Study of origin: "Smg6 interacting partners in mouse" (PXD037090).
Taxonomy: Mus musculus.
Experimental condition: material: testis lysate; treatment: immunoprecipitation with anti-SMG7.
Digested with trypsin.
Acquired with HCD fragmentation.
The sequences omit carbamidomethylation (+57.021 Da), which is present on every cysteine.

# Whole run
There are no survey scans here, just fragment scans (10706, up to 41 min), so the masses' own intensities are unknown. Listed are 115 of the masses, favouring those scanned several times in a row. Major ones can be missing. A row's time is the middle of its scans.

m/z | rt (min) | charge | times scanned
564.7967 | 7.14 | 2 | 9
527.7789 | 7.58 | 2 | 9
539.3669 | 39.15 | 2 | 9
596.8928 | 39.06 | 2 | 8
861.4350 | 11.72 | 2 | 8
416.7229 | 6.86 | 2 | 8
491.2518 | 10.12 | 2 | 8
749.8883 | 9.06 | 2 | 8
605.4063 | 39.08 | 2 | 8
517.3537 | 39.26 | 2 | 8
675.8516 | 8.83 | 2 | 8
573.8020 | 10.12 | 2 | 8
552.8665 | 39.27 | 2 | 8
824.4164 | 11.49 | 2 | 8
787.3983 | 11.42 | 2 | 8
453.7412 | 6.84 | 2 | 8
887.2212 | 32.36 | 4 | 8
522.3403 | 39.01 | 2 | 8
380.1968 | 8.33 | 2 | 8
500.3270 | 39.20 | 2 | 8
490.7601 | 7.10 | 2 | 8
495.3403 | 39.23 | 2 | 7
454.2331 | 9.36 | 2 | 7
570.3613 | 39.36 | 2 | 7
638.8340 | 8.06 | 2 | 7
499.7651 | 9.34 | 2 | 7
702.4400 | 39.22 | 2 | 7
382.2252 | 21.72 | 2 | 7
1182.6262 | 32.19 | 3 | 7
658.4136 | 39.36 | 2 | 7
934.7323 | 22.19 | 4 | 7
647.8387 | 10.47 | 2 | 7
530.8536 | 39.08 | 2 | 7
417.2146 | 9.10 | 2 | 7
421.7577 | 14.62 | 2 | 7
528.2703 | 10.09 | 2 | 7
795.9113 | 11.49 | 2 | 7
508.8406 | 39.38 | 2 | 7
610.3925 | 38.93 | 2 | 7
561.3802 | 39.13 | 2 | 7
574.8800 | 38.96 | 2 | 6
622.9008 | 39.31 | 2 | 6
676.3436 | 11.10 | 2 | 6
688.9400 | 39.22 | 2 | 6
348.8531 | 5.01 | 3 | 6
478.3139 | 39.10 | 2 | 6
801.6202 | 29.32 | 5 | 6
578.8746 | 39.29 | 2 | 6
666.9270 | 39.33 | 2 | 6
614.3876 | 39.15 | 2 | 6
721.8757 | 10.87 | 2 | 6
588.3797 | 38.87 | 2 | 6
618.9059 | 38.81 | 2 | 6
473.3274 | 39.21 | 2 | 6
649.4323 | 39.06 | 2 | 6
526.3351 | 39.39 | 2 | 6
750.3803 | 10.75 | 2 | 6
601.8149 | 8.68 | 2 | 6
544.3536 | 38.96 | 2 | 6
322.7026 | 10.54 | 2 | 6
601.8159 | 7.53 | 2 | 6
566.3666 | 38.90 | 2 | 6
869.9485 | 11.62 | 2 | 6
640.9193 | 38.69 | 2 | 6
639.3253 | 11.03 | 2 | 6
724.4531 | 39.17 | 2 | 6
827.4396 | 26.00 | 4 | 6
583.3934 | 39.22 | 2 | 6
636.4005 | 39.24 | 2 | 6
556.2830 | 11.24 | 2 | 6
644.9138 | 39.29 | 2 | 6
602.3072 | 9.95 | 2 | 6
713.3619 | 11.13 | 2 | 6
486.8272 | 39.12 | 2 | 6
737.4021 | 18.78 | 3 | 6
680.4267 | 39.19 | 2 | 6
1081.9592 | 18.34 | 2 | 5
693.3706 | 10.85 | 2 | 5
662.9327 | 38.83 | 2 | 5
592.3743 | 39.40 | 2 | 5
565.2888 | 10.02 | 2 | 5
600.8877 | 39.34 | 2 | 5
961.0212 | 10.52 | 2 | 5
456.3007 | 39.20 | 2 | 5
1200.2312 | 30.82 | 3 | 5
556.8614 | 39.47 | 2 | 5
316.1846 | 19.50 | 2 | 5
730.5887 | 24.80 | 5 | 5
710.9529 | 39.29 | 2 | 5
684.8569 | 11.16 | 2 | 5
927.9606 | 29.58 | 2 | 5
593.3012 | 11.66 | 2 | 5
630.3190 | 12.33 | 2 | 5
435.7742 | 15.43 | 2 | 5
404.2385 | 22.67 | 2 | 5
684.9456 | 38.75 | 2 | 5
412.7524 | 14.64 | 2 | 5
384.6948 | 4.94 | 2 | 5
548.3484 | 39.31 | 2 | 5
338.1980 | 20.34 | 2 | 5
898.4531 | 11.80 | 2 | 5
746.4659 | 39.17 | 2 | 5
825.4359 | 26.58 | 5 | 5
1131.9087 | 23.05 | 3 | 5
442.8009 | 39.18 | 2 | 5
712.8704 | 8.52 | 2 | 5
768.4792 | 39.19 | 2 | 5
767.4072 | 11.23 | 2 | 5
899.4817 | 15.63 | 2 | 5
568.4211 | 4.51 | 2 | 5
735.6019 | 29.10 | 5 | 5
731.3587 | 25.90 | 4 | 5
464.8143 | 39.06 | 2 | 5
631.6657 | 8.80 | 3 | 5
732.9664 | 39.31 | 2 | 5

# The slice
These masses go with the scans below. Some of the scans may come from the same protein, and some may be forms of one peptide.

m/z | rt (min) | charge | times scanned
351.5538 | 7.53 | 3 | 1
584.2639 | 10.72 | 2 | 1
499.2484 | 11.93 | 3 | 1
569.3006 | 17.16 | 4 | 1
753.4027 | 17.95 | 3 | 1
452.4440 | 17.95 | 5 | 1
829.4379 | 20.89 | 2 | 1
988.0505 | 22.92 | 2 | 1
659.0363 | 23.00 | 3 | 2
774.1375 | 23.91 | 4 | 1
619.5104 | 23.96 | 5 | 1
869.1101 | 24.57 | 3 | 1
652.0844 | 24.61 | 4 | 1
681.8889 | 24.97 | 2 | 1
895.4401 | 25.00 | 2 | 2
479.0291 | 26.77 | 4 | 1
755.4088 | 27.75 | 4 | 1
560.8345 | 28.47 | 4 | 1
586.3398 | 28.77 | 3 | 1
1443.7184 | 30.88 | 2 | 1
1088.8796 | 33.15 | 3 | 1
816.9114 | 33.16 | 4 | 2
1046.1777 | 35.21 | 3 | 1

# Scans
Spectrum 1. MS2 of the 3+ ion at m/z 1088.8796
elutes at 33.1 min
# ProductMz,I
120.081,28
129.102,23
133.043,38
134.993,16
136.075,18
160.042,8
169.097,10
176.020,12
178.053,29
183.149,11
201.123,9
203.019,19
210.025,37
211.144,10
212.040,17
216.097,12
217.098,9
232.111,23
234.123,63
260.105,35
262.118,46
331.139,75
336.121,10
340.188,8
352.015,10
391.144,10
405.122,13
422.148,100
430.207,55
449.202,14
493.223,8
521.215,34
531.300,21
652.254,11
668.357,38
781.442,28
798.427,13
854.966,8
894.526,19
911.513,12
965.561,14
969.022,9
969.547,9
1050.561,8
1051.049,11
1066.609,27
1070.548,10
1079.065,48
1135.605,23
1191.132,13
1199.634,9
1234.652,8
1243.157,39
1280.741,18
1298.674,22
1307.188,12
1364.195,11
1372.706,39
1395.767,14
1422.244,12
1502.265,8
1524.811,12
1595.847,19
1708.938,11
Best match: NFCVMQSQIGYDILAEDTITALLHNNRK
Probability correct: 99%
Other contenders: nothing close
From: Inositol 1,4,5-trisphosphate-gated calcium channel ITPR2 (Itpr2, Q9Z329)
Peak assignments: imm F 120.081 | y1-H2O 129.102 | imm C(cam) 133.043 | imm Y 136.075 | internal QS 216.097 | internal CV-CO 232.111 | a2 234.123 | internal CV 260.105 | b2 262.118 | internal GYD 336.121 | internal CVM 391.144 | b3-NH3 405.122 | b3 422.148 | internal IGYD 449.202 | a4 493.223 | b4 521.215 | y4 531.300 | b5 652.254 | y5 668.357 | y6 781.442 | y14++ 798.427 | y15++ 854.966 | y7 894.526 | y16++ 911.513 | y8 965.561 | y17++ 969.022 | y18++ 1050.561 | y9 1066.609 | y19-NH3++ 1070.548 | y19++ 1079.065 | y20++ 1135.605 | y21-NH3++ 1191.132 | y21++ 1199.634 | y22-NH3++ 1234.652 | y22++ 1243.157 | y11 1280.741 | y23-NH3++ 1298.674 | y23++ 1307.188 | y24-NH3++ 1364.195 | y24++ 1372.706 | y12 1395.767 | y25++ 1422.244 | y26++ 1502.265 | y13 1524.811 | y14 1595.847 | y15 1708.938

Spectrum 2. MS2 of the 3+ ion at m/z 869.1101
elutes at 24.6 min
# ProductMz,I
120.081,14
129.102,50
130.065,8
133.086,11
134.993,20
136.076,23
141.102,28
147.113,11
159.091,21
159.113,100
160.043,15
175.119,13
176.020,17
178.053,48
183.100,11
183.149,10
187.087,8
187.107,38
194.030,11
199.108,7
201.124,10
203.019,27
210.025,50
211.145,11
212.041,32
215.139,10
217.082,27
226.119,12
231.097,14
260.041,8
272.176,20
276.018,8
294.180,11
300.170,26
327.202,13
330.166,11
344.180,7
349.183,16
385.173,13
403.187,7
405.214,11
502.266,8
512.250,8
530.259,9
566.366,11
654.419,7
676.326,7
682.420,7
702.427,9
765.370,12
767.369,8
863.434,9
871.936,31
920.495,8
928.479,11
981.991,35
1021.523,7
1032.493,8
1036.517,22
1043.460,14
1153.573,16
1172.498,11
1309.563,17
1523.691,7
Best match: LWTEIPTKITIHEYDSITDSSR
Probability correct: 90%
Other contenders: nothing close
From: Inositol 1,4,5-trisphosphate-gated calcium channel ITPR2 (Itpr2, Q9Z329)
Peak assignments: imm Y 136.076 | imm W 159.091 | y1 175.119 | a2 272.176 | b2 300.170 | internal PTK 327.202 | internal ITD 330.166 | internal TEI 344.180 | y3 349.183 | a4 502.266 | b4-H2O 512.250 | b4 530.259 | internal PTKITI 654.419 | y7 765.370 | precursor-NH3+++ 863.434 | y17++ 981.991 | y9 1043.460 | y20++ 1153.573 | y10 1172.498 | y11 1309.563 | y13 1523.691

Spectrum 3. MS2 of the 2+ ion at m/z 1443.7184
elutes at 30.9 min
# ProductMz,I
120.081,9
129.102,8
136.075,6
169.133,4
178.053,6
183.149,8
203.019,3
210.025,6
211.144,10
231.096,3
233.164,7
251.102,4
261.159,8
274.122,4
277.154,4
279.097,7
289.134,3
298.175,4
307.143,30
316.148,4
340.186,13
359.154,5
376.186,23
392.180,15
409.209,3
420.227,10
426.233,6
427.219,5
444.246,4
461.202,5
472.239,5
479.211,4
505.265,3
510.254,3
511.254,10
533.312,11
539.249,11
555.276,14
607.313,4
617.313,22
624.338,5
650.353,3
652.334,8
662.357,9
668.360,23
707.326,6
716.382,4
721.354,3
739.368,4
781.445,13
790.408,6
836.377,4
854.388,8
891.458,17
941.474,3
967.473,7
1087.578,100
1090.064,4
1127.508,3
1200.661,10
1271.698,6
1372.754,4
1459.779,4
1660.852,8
Best match: FLDYLSDLCVSNSTAIPVTQELICK
Probability correct: 99%
Other contenders: nothing close
From: Inositol 1,4,5-trisphosphate-gated calcium channel ITPR2 (Itpr2, Q9Z329)
Peak assignments: imm F 120.081 | y1-H2O 129.102 | imm Y 136.075 | internal IP-CO 183.149 | internal IP 211.144 | a2 233.164 | internal DY-CO 251.102 | b2 261.159 | internal LC 274.122 | internal YL 277.154 | internal DY 279.097 | y2-H2O 289.134 | internal PVT 298.175 | y2 307.143 | internal LSD 316.148 | internal TQE 359.154 | b3 376.186 | internal LDY 392.180 | y3 420.227 | internal PVTQ 426.233 | internal TQEL 472.239 | internal DYLS 479.211 | internal LDYL 505.265 | a4 511.254 | y4 533.312 | b4 539.249 | internal PVTQE 555.276 | a5 624.338 | b5 652.334 | y5 662.357 | internal PVTQEL 668.360 | b6-H2O 721.354 | b6 739.368 | y6 790.408 | b7-H2O 836.377 | b7 854.388 | y7 891.458 | b8 967.473 | y9 1087.578 | b9 1127.508 | y10 1200.661 | y11 1271.698 | y12 1372.754 | y13 1459.779 | y15 1660.852

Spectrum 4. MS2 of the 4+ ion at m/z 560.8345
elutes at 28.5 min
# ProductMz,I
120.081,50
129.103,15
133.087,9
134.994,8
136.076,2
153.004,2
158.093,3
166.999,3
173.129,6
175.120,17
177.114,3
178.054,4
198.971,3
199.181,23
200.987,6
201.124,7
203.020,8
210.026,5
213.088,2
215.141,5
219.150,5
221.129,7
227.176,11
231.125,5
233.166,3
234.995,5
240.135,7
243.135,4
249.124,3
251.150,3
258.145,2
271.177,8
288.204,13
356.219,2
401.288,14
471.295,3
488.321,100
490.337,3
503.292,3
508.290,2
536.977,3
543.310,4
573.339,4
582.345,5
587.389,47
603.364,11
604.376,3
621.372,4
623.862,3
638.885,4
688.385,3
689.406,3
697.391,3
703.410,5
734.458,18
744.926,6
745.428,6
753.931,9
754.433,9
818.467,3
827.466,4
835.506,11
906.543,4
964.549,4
Best match: LLEKHITAKEIETFVSLLR
Probability correct: 99%
Other contenders: nothing close
From: Inositol 1,4,5-trisphosphate-gated calcium channel ITPR2 (Itpr2, Q9Z329)
Peak assignments: imm F 120.081 | y1-NH3 158.093 | internal SL-CO 173.129 | y1 175.120 | a2 199.181 | internal SL 201.124 | internal IT 215.141 | internal TF-CO 221.129 | b2 227.176 | internal EK-H2O 240.135 | internal LE 243.135 | internal TF 249.124 | internal HI 251.150 | internal EK 258.145 | y2-NH3 271.177 | y2 288.204 | b3 356.219 | y3 401.288 | y4-NH3 471.295 | y4 488.321 | internal LEKH 508.290 | b10-H2O++ 573.339 | b10++ 582.345 | y5 587.389 | b5-H2O 603.364 | b5 621.372 | b11++ 638.885 | b18+++ 689.406 | b12++ 703.410 | b6 734.458 | b13-H2O++ 744.926 | b13-H2O++ iso1 745.428 | b13++ 753.931 | b13++ iso1 754.433 | b14++ 827.466 | b7 835.506 | b8 906.543 | y8 964.549

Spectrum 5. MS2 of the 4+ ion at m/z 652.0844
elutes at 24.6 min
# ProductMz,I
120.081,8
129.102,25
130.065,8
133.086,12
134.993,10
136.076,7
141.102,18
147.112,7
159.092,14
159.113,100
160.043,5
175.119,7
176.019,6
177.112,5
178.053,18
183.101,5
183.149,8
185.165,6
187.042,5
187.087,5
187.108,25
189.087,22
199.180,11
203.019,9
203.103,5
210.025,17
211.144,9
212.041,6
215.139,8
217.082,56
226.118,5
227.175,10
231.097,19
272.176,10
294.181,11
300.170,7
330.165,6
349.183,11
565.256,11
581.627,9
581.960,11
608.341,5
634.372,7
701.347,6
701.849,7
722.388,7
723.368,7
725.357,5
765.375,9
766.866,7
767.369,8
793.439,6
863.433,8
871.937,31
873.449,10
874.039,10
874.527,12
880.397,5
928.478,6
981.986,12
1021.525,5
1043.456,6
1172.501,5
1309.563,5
Same neutral mass as scan 2, at another charge and at about the same time. Shared peaks include that scan's b2, y1, y3, y7, y9, y10, y11 and y17++.
Best match: LWTEIPTKITIHEYDSITDSSR
Probability correct: 90%
Other contenders: nothing close
From: Inositol 1,4,5-trisphosphate-gated calcium channel ITPR2 (Itpr2, Q9Z329)
Peak assignments: imm Y 136.076 | imm W 159.092 | y1 175.119 | a2 272.176 | b2 300.170 | y3 349.183 | y5 565.256 | b6-H2O 722.388 | y7 765.375 | y8 880.397 | y17++ 981.986 | y9 1043.456 | y10 1172.501 | y11 1309.563

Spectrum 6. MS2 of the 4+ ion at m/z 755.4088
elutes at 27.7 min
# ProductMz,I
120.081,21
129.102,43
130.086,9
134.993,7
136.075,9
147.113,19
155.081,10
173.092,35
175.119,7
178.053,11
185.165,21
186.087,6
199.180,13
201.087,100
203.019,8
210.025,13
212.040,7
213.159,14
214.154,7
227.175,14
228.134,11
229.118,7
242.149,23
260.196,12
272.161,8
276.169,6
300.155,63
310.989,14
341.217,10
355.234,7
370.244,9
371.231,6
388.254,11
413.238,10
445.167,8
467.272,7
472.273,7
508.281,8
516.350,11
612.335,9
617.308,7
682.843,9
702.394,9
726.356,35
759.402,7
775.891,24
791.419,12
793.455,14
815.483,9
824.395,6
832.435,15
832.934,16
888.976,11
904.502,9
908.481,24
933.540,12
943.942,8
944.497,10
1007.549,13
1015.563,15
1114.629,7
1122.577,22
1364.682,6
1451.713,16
Best match: AEVLQAFKQVQLLVSNQDVDNYKQIK
Probability correct: 99%
Other contenders: nothing close
From: Inositol 1,4,5-trisphosphate-gated calcium channel ITPR2 (Itpr2, Q9Z329)
Peak assignments: imm F 120.081 | y1-H2O 129.102 | y1-NH3 130.086 | imm Y 136.075 | y1 147.113 | a2 173.092 | internal VL-CO 185.165 | internal LL-CO 199.180 | b2 201.087 | internal VL 213.159 | internal LQ-CO 214.154 | internal LL 227.175 | internal QV 228.134 | internal EV 229.118 | internal LQ 242.149 | y2 260.196 | a3 272.161 | internal FK 276.169 | b3 300.155 | internal VLQ 341.217 | internal QLL 355.234 | y3-H2O 370.244 | y3-NH3 371.231 | y3 388.254 | b4 413.238 | internal SNQD 445.167 | b9++ 508.281 | y4 516.350 | b6 612.335 | y10-NH3++ 617.308 | y11++ 682.843 | y12++ 726.356 | b7 759.402 | y13++ 775.891 | y6 793.455 | y14++ 832.435 | y14++ iso1 832.934 | y15++ 888.976 | y7 908.481 | y16-NH3++ 944.497 | y8 1007.549 | b9 1015.563 | b10 1114.629 | y9 1122.577 | y11 1364.682 | y12 1451.713

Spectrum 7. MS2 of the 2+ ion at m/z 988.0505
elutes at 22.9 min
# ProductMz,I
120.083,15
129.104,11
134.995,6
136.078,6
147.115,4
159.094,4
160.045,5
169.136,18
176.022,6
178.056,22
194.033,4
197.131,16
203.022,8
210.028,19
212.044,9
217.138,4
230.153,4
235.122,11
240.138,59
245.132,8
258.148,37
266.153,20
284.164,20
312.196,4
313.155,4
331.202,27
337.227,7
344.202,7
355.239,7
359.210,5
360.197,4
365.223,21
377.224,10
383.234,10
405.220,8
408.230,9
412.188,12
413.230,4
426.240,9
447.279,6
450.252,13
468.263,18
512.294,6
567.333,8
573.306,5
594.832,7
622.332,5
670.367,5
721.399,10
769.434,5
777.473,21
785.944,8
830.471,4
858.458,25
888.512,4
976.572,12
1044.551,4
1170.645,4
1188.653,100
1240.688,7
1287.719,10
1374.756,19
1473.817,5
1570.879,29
Best match: GSIFPVSVPDAQPIVHPSK
Probability correct: 90%
Other contenders: nothing close
From: Inositol 1,4,5-trisphosphate-gated calcium channel ITPR2 (Itpr2, Q9Z329)
Peak assignments: imm F 120.083 | y1-H2O 129.104 | y1 147.115 | internal PV-CO 169.136 | internal PV 197.131 | internal FP-CO 217.138 | a3 230.153 | internal HP 235.122 | b3-H2O 240.138 | internal FP 245.132 | b3 258.148 | internal PVS-H2O 266.153 | internal PVS 284.164 | y3 331.202 | internal FPV 344.202 | a4 377.224 | internal PVSV 383.234 | b4 405.220 | internal PDAQ 412.188 | internal PIVH 447.279 | y4-H2O 450.252 | y4 468.263 | y5 567.333 | y11++ 594.832 | internal PDAQPI 622.332 | b7-H2O 670.367 | b8-H2O 769.434 | y7 777.473 | y15++ 785.944 | y8-NH3 888.512 | y9 976.572 | y11-H2O 1170.645 | y11 1188.653 | y12 1287.719 | y13 1374.756 | y14 1473.817 | y15 1570.879

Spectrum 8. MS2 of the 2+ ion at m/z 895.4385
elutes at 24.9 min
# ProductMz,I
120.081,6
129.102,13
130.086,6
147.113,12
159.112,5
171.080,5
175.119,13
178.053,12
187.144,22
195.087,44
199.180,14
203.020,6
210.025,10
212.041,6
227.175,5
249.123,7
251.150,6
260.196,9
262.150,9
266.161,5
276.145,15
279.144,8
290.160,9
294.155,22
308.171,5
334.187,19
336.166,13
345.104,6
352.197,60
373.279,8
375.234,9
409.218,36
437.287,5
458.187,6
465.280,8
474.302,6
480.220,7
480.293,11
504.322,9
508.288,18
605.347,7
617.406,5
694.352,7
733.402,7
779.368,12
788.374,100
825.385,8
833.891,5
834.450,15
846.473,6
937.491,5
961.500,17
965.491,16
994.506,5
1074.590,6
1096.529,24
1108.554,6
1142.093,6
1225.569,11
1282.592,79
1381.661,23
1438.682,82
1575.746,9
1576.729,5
Best match: TIHGVGEMMTQMVLSR
Probability correct: 99%
Other contenders: nothing close
From: Inositol 1,4,5-trisphosphate-gated calcium channel ITPR2 (Itpr2, Q9Z329)
Peak assignments: y1 175.119 | a2 187.144 | internal HG 195.087 | internal IH 251.150 | y2 262.150 | internal HGV 294.155 | internal IHG 308.171 | b3-H2O 334.187 | b3 352.197 | y3 375.234 | b4 409.218 | y4 474.302 | a5 480.293 | b5 508.288 | y5 605.347 | b7 694.352 | y6 733.402 | y14-H2O++ 779.368 | y14++ 788.374 | b8 825.385 | y7 834.450 | y8 965.491 | y9 1096.529 | y10 1225.569 | y11 1282.592 | y12 1381.661 | y13 1438.682 | y14 1575.746

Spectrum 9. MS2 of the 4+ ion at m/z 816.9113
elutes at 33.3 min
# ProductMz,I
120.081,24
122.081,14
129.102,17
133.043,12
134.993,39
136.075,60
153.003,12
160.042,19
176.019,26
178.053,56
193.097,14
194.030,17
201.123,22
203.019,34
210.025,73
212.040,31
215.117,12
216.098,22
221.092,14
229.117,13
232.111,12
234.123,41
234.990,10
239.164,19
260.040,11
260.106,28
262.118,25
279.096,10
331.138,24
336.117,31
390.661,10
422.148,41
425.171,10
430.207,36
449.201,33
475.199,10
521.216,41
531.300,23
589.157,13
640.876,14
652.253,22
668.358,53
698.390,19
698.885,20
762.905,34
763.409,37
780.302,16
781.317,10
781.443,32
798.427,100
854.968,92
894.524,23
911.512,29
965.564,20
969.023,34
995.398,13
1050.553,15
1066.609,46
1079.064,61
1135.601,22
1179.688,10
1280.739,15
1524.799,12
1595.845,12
Same neutral mass as scan 1, in a different charge state and at about the same time. Recurring here: that scan's y14, y14++, y15++, y16++, y17++, y18++, y19++ and y20++.
Best match: NFCVMQSQIGYDILAEDTITALLHNNRK
Probability correct: 99%
Other contenders: nothing close
From: Inositol 1,4,5-trisphosphate-gated calcium channel ITPR2 (Itpr2, Q9Z329)
Peak assignments: imm F 120.081 | y1-H2O 129.102 | imm C(cam) 133.043 | imm Y 136.075 | internal GY-CO 193.097 | internal DI-CO 201.123 | internal QS 216.098 | internal GY 221.092 | internal DI 229.117 | internal CV-CO 232.111 | a2 234.123 | internal CV 260.106 | b2 262.118 | internal YD 279.096 | internal GYD 336.117 | b3 422.148 | internal IGYD 449.201 | internal MQSQ 475.199 | b4 521.216 | y4 531.300 | y11++ 640.876 | b5 652.253 | y5 668.358 | y12++ 698.390 | y13++ 762.905 | y13++ iso1 763.409 | y6 781.443 | y14++ 798.427 | y15++ 854.968 | y7 894.524 | y16++ 911.512 | y8 965.564 | y17++ 969.023 | b8 995.398 | y18++ 1050.553 | y9 1066.609 | y19++ 1079.064 | y20++ 1135.601 | y10 1179.688 | y11 1280.739 | y13 1524.799 | y14 1595.845

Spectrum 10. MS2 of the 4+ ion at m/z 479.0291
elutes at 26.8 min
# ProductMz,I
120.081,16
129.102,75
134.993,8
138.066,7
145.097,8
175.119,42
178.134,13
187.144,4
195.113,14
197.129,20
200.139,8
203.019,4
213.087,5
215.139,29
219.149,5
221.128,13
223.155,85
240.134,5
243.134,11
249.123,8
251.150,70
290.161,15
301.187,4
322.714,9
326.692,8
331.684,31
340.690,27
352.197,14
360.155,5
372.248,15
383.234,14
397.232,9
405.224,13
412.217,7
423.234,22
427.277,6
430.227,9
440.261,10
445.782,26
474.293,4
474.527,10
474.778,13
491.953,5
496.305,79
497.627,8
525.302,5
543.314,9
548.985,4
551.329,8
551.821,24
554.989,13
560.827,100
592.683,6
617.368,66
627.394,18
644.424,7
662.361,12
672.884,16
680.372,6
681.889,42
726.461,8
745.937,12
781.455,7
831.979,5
Best match: HITAKEIETFVSLLRR
Probability correct: 99%
Other contenders: nothing close
From: Inositol 1,4,5-trisphosphate-gated calcium channel ITPR2 (Itpr2, Q9Z329)
Peak assignments: imm F 120.081 | y1 175.119 | internal IT-CO 187.144 | internal IT-H2O 197.129 | internal AK 200.139 | internal IT 215.139 | internal TF-CO 221.128 | a2 223.155 | internal EI 243.134 | internal TF 249.123 | b2 251.150 | internal TAK 301.187 | y5++ 322.714 | b6-H2O++ 331.684 | b6++ 340.690 | b3 352.197 | y6++ 372.248 | b7++ 397.232 | b4-H2O 405.224 | b4 423.234 | y3-NH3 427.277 | internal TAKE 430.227 | y7++ 445.782 | precursor-H2O++++ 474.527 | precursor-H2O++++ iso1 474.778 | y8++ 496.305 | y12+++ 497.627 | b5 551.329 | y9-H2O++ 551.821 | y14+++ 554.989 | y9++ 560.827 | y15+++ 592.683 | y10++ 617.368 | y5-NH3 627.394 | y5 644.424 | b6-H2O 662.361 | y11-H2O++ 672.884 | b6 680.372 | y11++ 681.889 | y6-NH3 726.461 | y12++ 745.937 | y13++ 781.455 | y14++ 831.979

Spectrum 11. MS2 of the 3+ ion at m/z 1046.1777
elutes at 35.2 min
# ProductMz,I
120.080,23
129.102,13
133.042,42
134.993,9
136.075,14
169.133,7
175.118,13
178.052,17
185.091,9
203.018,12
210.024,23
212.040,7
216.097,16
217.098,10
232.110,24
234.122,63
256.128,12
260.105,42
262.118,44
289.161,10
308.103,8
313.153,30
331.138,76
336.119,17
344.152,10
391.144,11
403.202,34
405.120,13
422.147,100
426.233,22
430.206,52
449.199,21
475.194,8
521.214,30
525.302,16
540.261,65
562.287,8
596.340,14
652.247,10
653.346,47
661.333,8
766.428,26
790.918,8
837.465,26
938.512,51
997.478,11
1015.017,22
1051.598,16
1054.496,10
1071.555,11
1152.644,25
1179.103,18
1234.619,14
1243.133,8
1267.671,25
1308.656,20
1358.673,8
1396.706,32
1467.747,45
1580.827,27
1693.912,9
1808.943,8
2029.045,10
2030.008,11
Against scan 9, the neutral mass is about 128.10 Da lighter. Recurring here: that scan's b2, b3 and b4. Moved by the same mass: scan 9's y4 to 403.202 (y3 here), y5 to 540.261 (y4 here), y6 to 653.346 (y5 here), y7 to 766.428 (y6 here), y8 to 837.465 (y7 here).
Best match: NFCVMQSQIGYDILAEDTITALLHNNR
Probability correct: 99%
Other contenders: nothing close
From: Inositol 1,4,5-trisphosphate-gated calcium channel ITPR2 (Itpr2, Q9Z329)
Peak assignments: imm F 120.080 | imm C(cam) 133.042 | imm Y 136.075 | y1 175.118 | internal QS 216.097 | internal CV-CO 232.110 | a2 234.122 | internal CV 260.105 | b2 262.118 | y2 289.161 | internal FC 308.103 | internal GYD 336.119 | internal QSQ 344.152 | internal CVM 391.144 | y3 403.202 | b3-NH3 405.120 | b3 422.147 | internal IGYD 449.199 | internal MQSQ 475.194 | b4 521.214 | y4 540.261 | y5 653.346 | y6 766.428 | y14++ 790.918 | y7 837.465 | y8 938.512 | y18++ 1015.017 | y9 1051.598 | y19++ 1071.555 | y10 1152.644 | y21++ 1179.103 | y22-NH3++ 1234.619 | y22++ 1243.133 | y11 1267.671 | y23++ 1308.656 | y12 1396.706 | y13 1467.747 | y14 1580.827 | y15 1693.912 | y16 1808.943

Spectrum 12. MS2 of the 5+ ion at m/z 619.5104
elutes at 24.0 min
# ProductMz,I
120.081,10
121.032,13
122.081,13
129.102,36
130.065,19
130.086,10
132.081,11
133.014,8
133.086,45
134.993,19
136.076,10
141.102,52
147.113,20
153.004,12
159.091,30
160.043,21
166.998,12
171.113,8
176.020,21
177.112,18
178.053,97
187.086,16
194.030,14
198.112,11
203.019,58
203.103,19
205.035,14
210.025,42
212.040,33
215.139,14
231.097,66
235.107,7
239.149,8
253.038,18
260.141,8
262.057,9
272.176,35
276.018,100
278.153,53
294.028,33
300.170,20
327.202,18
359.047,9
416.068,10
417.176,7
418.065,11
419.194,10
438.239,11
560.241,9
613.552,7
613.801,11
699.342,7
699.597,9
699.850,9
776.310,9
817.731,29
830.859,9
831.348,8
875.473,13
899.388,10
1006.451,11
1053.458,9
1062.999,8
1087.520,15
Best match: LWTEIPTKITIHEYDSITDSSRNDMK
Probability correct: 90%
Other contenders: nothing close
From: Inositol 1,4,5-trisphosphate-gated calcium channel ITPR2 (Itpr2, Q9Z329)
Peak assignments: y1-H2O 129.102 | y1-NH3 130.086 | imm Y 136.076 | y1 147.113 | imm W 159.091 | y2-H2O 260.141 | a2 272.176 | y2 278.153 | b2 300.170 | internal PTK 327.202 | internal WTE 417.176 | y7++ 419.194 | y21+++ 817.731 | y14++ 830.859 | y15++ 899.388 | y17++ 1006.451 | y9 1053.458 | y18++ 1062.999

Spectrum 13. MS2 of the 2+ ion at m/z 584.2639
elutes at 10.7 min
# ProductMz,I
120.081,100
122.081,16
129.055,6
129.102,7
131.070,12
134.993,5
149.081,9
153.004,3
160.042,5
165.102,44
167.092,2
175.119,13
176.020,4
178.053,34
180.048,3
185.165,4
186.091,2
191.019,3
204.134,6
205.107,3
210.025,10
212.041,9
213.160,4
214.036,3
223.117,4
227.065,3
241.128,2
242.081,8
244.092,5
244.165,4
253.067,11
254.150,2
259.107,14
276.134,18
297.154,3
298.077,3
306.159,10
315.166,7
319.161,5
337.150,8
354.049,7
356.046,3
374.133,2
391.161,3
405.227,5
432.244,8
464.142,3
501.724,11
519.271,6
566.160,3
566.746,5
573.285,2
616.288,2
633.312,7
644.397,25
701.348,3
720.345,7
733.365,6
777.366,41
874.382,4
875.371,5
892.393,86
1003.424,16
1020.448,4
Best match: FQDGSNNVMR
Probability correct: 99%
Other contenders: nothing close
From: Inositol 1,4,5-trisphosphate-gated calcium channel ITPR2 (Itpr2, Q9Z329)
Peak assignments: imm F 120.081 | y1 175.119 | internal QD 244.092 | b2-NH3 259.107 | b2 276.134 | y2 306.159 | b3-NH3 374.133 | b3 391.161 | y3 405.227 | y9-H2O++ 501.724 | y4 519.271 | y5-NH3 616.288 | y5 633.312 | y6 720.345 | y7 777.366 | y8-H2O 874.382 | y8-NH3 875.371 | y8 892.393 | y9-NH3 1003.424 | y9 1020.448

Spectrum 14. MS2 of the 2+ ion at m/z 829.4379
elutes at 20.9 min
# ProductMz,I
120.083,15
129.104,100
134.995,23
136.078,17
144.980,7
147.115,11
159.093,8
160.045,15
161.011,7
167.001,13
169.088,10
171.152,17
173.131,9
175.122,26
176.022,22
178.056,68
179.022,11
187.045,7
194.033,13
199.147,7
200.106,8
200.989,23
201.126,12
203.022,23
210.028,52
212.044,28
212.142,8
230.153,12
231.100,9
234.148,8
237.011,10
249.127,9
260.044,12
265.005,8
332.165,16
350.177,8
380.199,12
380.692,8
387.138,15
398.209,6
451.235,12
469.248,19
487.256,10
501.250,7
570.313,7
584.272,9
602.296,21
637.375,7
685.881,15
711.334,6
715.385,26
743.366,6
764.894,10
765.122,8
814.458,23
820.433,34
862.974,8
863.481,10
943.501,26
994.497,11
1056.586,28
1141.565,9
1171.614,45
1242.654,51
Best match: EGTKADLEVLTYYR
Probability correct: 90%
Other contenders: nothing close
From: Inositol 1,4,5-trisphosphate-gated calcium channel ITPR2 (Itpr2, Q9Z329)
Peak assignments: imm Y 136.078 | y1 175.122 | b4-H2O 398.209 | b5-H2O 469.248 | b5 487.256 | y3 501.250 | b11-H2O++ 570.313 | b6-H2O 584.272 | y4 602.296 | y11++ 685.881 | y5 715.385 | y6 814.458 | precursor-H2O++ 820.433 | y7 943.501 | y8 1056.586 | y9 1171.614 | y10 1242.654

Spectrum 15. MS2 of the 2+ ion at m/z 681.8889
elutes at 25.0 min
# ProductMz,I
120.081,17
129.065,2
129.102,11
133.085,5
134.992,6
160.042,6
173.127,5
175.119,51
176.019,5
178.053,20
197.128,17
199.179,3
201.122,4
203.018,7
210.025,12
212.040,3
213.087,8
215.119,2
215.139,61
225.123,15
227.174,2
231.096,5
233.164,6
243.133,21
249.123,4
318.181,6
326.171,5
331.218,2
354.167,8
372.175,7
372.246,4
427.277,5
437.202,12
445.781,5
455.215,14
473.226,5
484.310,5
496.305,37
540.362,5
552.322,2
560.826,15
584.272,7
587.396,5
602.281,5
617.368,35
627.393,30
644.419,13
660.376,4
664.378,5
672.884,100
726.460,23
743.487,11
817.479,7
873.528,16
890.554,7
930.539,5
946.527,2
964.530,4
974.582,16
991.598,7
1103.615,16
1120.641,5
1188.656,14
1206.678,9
Relative to scan 10, the neutral mass is about 550.32 Da lighter. The peaks in common include scan 10's y1, y5, y6++, y7++, y8++, y9++ and y10++.
Best match: EIETFVSLLRR
Probability correct: 99%
Other contenders: nothing close
From: Inositol 1,4,5-trisphosphate-gated calcium channel ITPR2 (Itpr2, Q9Z329)
Peak assignments: imm F 120.081 | internal SL-CO 173.127 | y1 175.119 | internal LL-CO 199.179 | internal SL 201.122 | internal ET-H2O 213.087 | a2 215.139 | b2-H2O 225.123 | internal LL 227.174 | internal ET 231.096 | b2 243.133 | internal TF 249.123 | y2 331.218 | b3-H2O 354.167 | b3 372.175 | y6++ 372.246 | y3-NH3 427.277 | y7++ 445.781 | b4-H2O 455.215 | b4 473.226 | y8++ 496.305 | y4-NH3 540.362 | y9++ 560.826 | b5-H2O 602.281 | y10++ 617.368 | y5-NH3 627.393 | y5 644.419 | precursor-H2O++ 672.884 | y6-NH3 726.460 | y6 743.487 | y7-NH3 873.528 | y7 890.554 | y8-NH3 974.582 | y8 991.598 | y9-NH3 1103.615 | y9 1120.641 | b10 1188.656

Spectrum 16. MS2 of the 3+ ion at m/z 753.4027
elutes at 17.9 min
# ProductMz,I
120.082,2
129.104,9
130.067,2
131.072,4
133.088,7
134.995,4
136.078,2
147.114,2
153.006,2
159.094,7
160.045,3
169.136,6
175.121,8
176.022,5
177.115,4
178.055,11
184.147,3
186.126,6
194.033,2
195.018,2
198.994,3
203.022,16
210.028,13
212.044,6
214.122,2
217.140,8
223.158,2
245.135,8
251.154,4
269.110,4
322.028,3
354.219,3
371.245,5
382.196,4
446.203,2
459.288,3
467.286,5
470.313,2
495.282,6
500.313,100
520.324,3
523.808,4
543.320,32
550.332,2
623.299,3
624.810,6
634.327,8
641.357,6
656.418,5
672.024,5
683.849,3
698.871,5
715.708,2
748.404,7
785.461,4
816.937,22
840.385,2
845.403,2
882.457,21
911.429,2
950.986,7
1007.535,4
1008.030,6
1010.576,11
Best match: LMLHMHVDRDPQESVVPVR
Probability correct: 90%
Other contenders: nothing close
From: Inositol 1,4,5-trisphosphate-gated calcium channel ITPR2 (Itpr2, Q9Z329)
Peak assignments: y1 175.121 | y3++ 186.126 | a2 217.140 | b2 245.135 | y3-NH3 354.219 | y3 371.245 | b6++ 382.196 | a4 467.286 | y4 470.313 | b4 495.282 | b10++ 624.810 | y16+++ 634.327 | y11++ 641.357 | y6 656.418 | y17+++ 672.024 | y12++ 698.871 | y18+++ 715.708 | y13++ 748.404 | y7 785.461 | y14++ 816.937 | b14++ 845.403 | y15++ 882.457 | y16++ 950.986 | y17++ 1007.535 | y17++ iso1 1008.030 | y9 1010.576

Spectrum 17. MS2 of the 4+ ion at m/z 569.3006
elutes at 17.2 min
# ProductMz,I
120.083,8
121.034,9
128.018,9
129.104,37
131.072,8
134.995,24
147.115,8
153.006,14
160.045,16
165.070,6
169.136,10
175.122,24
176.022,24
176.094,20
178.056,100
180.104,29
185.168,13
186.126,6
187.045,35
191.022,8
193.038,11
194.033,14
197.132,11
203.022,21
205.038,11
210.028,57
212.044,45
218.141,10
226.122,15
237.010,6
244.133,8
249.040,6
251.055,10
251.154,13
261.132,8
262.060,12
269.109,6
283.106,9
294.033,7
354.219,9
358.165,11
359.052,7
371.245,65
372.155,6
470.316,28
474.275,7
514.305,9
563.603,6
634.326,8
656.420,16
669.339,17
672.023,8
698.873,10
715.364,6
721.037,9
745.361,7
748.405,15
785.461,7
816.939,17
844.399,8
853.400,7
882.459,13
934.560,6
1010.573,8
Compared with scan 16, this peptide measures about 15.99 Da heavier. The peaks in common include that scan's y7, y9, y12++, y13++, y14++, y15++, y16+++ and y17+++. Shifted by that mass, divided by the ion's charge: that scan's b14++ to 853.400, y18+++ to 721.037.
Best match: LM(+15.99)LHMHVDRDPQESVVPVR
Probability correct: 85%
Other contenders: none of these (15%)
From: Inositol 1,4,5-trisphosphate-gated calcium channel ITPR2 (Itpr2, Q9Z329)
Peak assignments: y1 175.122 | y3++ 186.126 | b2-CH4SO 197.132 | b2 261.132 | y3-NH3 354.219 | y3 371.245 | y4 470.316 | y16+++ 634.326 | y6 656.420 | y17+++ 672.023 | y12++ 698.873 | y18+++ 721.037 | b12++ 745.361 | y13++ 748.405 | y7 785.461 | y14++ 816.939 | b14-H2O++ 844.399 | b14++ 853.400 | y15++ 882.459 | y9 1010.573

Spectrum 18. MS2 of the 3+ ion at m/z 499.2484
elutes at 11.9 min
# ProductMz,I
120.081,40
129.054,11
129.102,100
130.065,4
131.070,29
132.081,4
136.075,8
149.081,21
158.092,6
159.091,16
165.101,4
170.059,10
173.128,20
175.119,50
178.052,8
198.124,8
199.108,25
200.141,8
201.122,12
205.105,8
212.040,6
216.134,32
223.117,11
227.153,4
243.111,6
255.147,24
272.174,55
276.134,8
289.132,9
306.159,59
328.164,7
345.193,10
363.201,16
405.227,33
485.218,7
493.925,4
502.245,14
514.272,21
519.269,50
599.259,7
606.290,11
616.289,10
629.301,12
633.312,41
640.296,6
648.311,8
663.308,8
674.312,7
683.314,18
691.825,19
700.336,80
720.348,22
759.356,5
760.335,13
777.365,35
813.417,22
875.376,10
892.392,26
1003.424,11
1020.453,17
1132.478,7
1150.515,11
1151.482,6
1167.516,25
Relative to scan 13, this peptide measures about 328.21 Da heavier. The peaks in common include scan 13's y2, y3, y4, y5, y6, y7, y8 and y9.
Best match: LSKFQDGSNNVMR
Probability correct: 99%
Other contenders: nothing close
From: Inositol 1,4,5-trisphosphate-gated calcium channel ITPR2 (Itpr2, Q9Z329)
Peak assignments: imm F 120.081 | y1-NH3 158.092 | a2 173.128 | y1 175.119 | internal SK-H2O 198.124 | b2 201.122 | internal SK 216.134 | internal FQ 276.134 | y2-NH3 289.132 | y2 306.159 | internal SKF-H2O 345.193 | internal SKF 363.201 | y3 405.227 | y4-NH3 502.245 | y4 519.269 | y5-NH3 616.289 | y5 633.312 | y11++ 648.311 | y12-NH3++ 683.314 | y12++ 691.825 | y6 720.348 | y7-NH3 760.335 | y7 777.365 | y8 892.392 | y9-NH3 1003.424 | y9 1020.453 | y10 1167.516

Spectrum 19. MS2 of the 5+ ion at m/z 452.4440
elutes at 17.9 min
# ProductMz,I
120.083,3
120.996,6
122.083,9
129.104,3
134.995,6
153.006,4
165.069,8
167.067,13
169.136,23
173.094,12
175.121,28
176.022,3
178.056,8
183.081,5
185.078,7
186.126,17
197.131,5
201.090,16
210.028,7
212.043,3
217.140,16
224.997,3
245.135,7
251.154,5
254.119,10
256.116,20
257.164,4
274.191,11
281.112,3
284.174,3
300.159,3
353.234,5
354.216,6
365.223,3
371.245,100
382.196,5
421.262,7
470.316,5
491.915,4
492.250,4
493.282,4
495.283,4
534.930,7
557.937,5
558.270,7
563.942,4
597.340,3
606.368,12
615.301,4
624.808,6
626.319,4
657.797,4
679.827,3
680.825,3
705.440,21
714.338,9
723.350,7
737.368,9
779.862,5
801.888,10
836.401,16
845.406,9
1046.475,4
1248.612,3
Same neutral mass as scan 16, at another charge and at about the same time. Shared peaks include scan 16's b4, b6++, b10++, b14++, y1, y3, y3++ and y4.
Best match: LMLHMHVDRDPQESVVPVR
Probability correct: 90%
Other contenders: nothing close
From: Inositol 1,4,5-trisphosphate-gated calcium channel ITPR2 (Itpr2, Q9Z329)
Peak assignments: internal VP-CO 169.136 | y1 175.121 | y3++ 186.126 | internal VP 197.131 | a2 217.140 | b2 245.135 | internal LH 251.154 | y2-NH3 257.164 | y2 274.191 | y3-H2O 353.234 | y3-NH3 354.216 | y3 371.245 | b6++ 382.196 | y4 470.316 | b12+++ 491.915 | b12+++ iso1 492.250 | b4 495.283 | b13+++ 534.930 | b14+++ 563.942 | b10++ 624.808 | b5 626.319 | b12++ 737.368 | b13++ 801.888 | b14-H2O++ 836.401 | b14++ 845.406 | b10 1248.612

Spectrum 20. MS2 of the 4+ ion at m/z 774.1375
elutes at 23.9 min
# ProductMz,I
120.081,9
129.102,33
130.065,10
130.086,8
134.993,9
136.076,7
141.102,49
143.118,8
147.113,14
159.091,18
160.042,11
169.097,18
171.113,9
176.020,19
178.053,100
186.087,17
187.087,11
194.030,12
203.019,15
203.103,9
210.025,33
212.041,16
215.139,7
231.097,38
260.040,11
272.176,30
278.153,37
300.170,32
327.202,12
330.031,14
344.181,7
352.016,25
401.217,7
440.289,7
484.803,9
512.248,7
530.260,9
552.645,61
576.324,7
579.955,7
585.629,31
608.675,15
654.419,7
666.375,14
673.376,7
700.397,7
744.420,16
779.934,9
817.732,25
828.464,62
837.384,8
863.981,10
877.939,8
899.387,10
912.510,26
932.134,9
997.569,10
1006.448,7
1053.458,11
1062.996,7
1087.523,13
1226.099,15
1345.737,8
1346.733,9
Same neutral mass as scan 12, in a different charge state and at about the same time. Recurring here: that scan's b2, y1, y2, y9, y15++, y17++, y18++ and y21+++.
Best match: LWTEIPTKITIHEYDSITDSSRNDMK
Probability correct: 90%
Other contenders: nothing close
From: Inositol 1,4,5-trisphosphate-gated calcium channel ITPR2 (Itpr2, Q9Z329)
Peak assignments: y1-H2O 129.102 | y1-NH3 130.086 | imm Y 136.076 | y1 147.113 | imm W 159.091 | a2 272.176 | y2 278.153 | b2 300.170 | internal PTK 327.202 | internal TEI 344.181 | b3 401.217 | internal IPTK 440.289 | b4-H2O 512.248 | b4 530.260 | internal PTKITI 654.419 | y21+++ 817.732 | y7 837.384 | y15++ 899.387 | y17++ 1006.448 | y9 1053.458 | y18++ 1062.996 | y21++ 1226.099

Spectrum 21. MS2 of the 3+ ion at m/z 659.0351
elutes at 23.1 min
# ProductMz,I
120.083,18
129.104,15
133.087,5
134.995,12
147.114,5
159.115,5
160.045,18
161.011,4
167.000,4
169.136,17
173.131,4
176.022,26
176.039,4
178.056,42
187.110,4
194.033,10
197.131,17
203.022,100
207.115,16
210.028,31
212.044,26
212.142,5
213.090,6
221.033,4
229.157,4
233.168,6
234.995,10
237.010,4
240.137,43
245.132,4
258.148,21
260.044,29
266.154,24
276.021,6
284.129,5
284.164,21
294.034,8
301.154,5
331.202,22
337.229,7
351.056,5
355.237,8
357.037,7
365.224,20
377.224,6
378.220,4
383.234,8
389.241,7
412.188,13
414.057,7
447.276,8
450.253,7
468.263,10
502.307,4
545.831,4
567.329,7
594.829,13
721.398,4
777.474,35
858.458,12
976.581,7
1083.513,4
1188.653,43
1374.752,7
The same neutral mass as scan 7, at another charge and at about the same time. The peaks in common include that scan's y3, y4, y5, y7, y9, y11, y11++ and y13.
Best match: GSIFPVSVPDAQPIVHPSK
Probability correct: 90%
Other contenders: nothing close
From: Inositol 1,4,5-trisphosphate-gated calcium channel ITPR2 (Itpr2, Q9Z329)
Peak assignments: imm F 120.083 | y1-H2O 129.104 | y1 147.114 | b3-H2O 240.137 | b3 258.148 | internal PDA 284.129 | y5++ 284.164 | y3 331.202 | internal PVSV 383.234 | y7++ 389.241 | internal PDAQ 412.188 | internal PIVH 447.276 | y4-H2O 450.253 | y4 468.263 | y5 567.329 | y11++ 594.829 | y7 777.474 | y9 976.581 | y11 1188.653 | y13 1374.752

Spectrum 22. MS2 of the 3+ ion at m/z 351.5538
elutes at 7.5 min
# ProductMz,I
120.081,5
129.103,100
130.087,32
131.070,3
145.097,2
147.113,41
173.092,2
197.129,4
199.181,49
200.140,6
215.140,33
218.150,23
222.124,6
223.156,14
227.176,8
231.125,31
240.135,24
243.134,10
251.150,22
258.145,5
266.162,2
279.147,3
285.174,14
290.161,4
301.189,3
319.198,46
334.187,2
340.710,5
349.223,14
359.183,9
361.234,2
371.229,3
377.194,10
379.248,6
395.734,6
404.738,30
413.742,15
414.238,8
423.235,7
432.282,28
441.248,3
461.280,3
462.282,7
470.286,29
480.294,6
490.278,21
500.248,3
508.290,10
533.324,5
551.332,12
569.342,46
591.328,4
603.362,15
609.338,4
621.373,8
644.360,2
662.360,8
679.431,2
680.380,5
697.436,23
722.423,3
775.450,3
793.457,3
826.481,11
Best match: LLEKHITAK
Probability correct: 99%
Other contenders: nothing close
From: Inositol 1,4,5-trisphosphate-gated calcium channel ITPR2 (Itpr2, Q9Z329)
Peak assignments: y1-H2O 129.103 | y1-NH3 130.087 | internal TA-CO 145.097 | y1 147.113 | internal TA 173.092 | internal IT-H2O 197.129 | a2 199.181 | y2-H2O 200.140 | internal IT 215.140 | y2 218.150 | internal HI-CO 223.156 | b2 227.176 | internal EK-H2O 240.135 | internal LE 243.134 | internal HI 251.150 | internal EK 258.145 | internal KH 266.162 | y5++ 285.174 | y3-H2O 301.189 | y3 319.198 | y6-NH3++ 340.710 | y6++ 349.223 | internal LEK 371.229 | internal KHI 379.248 | y7-H2O++ 404.738 | y7++ 413.742 | internal HITA 423.235 | y4 432.282 | y8-H2O++ 461.280 | y8++ 470.286 | internal KHIT 480.294 | internal LEKH 508.290 | y5-H2O 551.332 | y5 569.342 | b5-H2O 603.362 | b5 621.373 | y6-H2O 679.431 | y6 697.436 | y7 826.481

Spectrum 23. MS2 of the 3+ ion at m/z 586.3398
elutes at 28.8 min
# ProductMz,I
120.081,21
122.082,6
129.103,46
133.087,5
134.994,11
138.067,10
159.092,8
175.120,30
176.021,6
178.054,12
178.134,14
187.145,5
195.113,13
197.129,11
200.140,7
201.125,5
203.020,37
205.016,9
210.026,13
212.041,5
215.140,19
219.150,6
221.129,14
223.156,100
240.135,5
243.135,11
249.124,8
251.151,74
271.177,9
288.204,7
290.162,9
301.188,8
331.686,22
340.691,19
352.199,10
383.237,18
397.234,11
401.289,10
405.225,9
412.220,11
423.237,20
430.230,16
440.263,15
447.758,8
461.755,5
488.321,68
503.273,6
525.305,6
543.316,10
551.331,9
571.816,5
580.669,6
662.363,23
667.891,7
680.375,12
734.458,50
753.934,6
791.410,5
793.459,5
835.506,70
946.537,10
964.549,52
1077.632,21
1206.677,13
Relative to scan 10, the neutral mass is about 156.09 Da lighter. Recurring here: scan 10's b2, b3, b4, b5, b6, b6++, b7++ and y1. Shifted by that mass, divided by the ion's charge: scan 10's y12++ to 667.891 (y11++ here), y14++ to 753.934 (y13++ here).
Best match: HITAKEIETFVSLLR
Probability correct: 99%
Other contenders: nothing close
From: Inositol 1,4,5-trisphosphate-gated calcium channel ITPR2 (Itpr2, Q9Z329)
Peak assignments: imm F 120.081 | y1 175.120 | internal IT-CO 187.145 | internal IT-H2O 197.129 | internal AK 200.140 | internal SL 201.125 | internal IT 215.140 | internal TF-CO 221.129 | a2 223.156 | internal EI 243.135 | internal TF 249.124 | b2 251.151 | y2-NH3 271.177 | y2 288.204 | internal TAK 301.188 | b6-H2O++ 331.686 | b6++ 340.691 | b3 352.199 | b7++ 397.234 | y3 401.289 | b4-H2O 405.225 | b4 423.237 | internal TAKE 430.230 | b8++ 461.755 | y4 488.321 | b9-H2O++ 503.273 | b5 551.331 | b6-H2O 662.363 | y11++ 667.891 | b6 680.375 | y6 734.458 | y13++ 753.934 | b7 793.459 | y7 835.506 | y8-H2O 946.537 | y8 964.549 | y9 1077.632 | y10 1206.677

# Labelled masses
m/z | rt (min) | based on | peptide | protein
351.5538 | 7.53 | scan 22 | LLEKHITAK | Itpr2
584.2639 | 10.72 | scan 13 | FQDGSNNVMR | Itpr2
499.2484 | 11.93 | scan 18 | LSKFQDGSNNVMR | Itpr2
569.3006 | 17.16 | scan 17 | LM(+15.99)LHMHVDRDPQESVVPVR | Itpr2
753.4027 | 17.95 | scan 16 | LMLHMHVDRDPQESVVPVR | Itpr2
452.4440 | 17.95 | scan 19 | LMLHMHVDRDPQESVVPVR | Itpr2
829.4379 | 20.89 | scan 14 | EGTKADLEVLTYYR | Itpr2
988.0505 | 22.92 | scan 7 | GSIFPVSVPDAQPIVHPSK | Itpr2
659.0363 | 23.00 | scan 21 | GSIFPVSVPDAQPIVHPSK | Itpr2
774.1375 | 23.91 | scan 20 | LWTEIPTKITIHEYDSITDSSRNDMK | Itpr2
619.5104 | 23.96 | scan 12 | LWTEIPTKITIHEYDSITDSSRNDMK | Itpr2
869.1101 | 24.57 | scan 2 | LWTEIPTKITIHEYDSITDSSR | Itpr2
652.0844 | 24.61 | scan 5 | LWTEIPTKITIHEYDSITDSSR | Itpr2
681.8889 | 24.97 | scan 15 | EIETFVSLLRR | Itpr2
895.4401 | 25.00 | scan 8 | TIHGVGEMMTQMVLSR | Itpr2
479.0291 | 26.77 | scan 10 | HITAKEIETFVSLLRR | Itpr2
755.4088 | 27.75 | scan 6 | AEVLQAFKQVQLLVSNQDVDNYKQIK | Itpr2
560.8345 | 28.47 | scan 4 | LLEKHITAKEIETFVSLLR | Itpr2
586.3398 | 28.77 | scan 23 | HITAKEIETFVSLLR | Itpr2
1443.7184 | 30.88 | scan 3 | FLDYLSDLCVSNSTAIPVTQELICK | Itpr2
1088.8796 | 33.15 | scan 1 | NFCVMQSQIGYDILAEDTITALLHNNRK | Itpr2
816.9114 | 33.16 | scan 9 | NFCVMQSQIGYDILAEDTITALLHNNRK | Itpr2
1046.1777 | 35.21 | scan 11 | NFCVMQSQIGYDILAEDTITALLHNNR | Itpr2

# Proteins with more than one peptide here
- Scans 1, 2, 3, 4, 5, 6, 7, 8, 9, 10, 11, 12, 13, 14, 15, 16, 17, 18, 19, 20, 21, 22 and 23: 17 peptides of Inositol 1,4,5-trisphosphate-gated calcium channel ITPR2 (Itpr2, Q9Z329). These scans cover residues 577-624, 630-654, 718-731, 781-799, 803-828, 907-954 and 1088-1113 of its 2701 residues.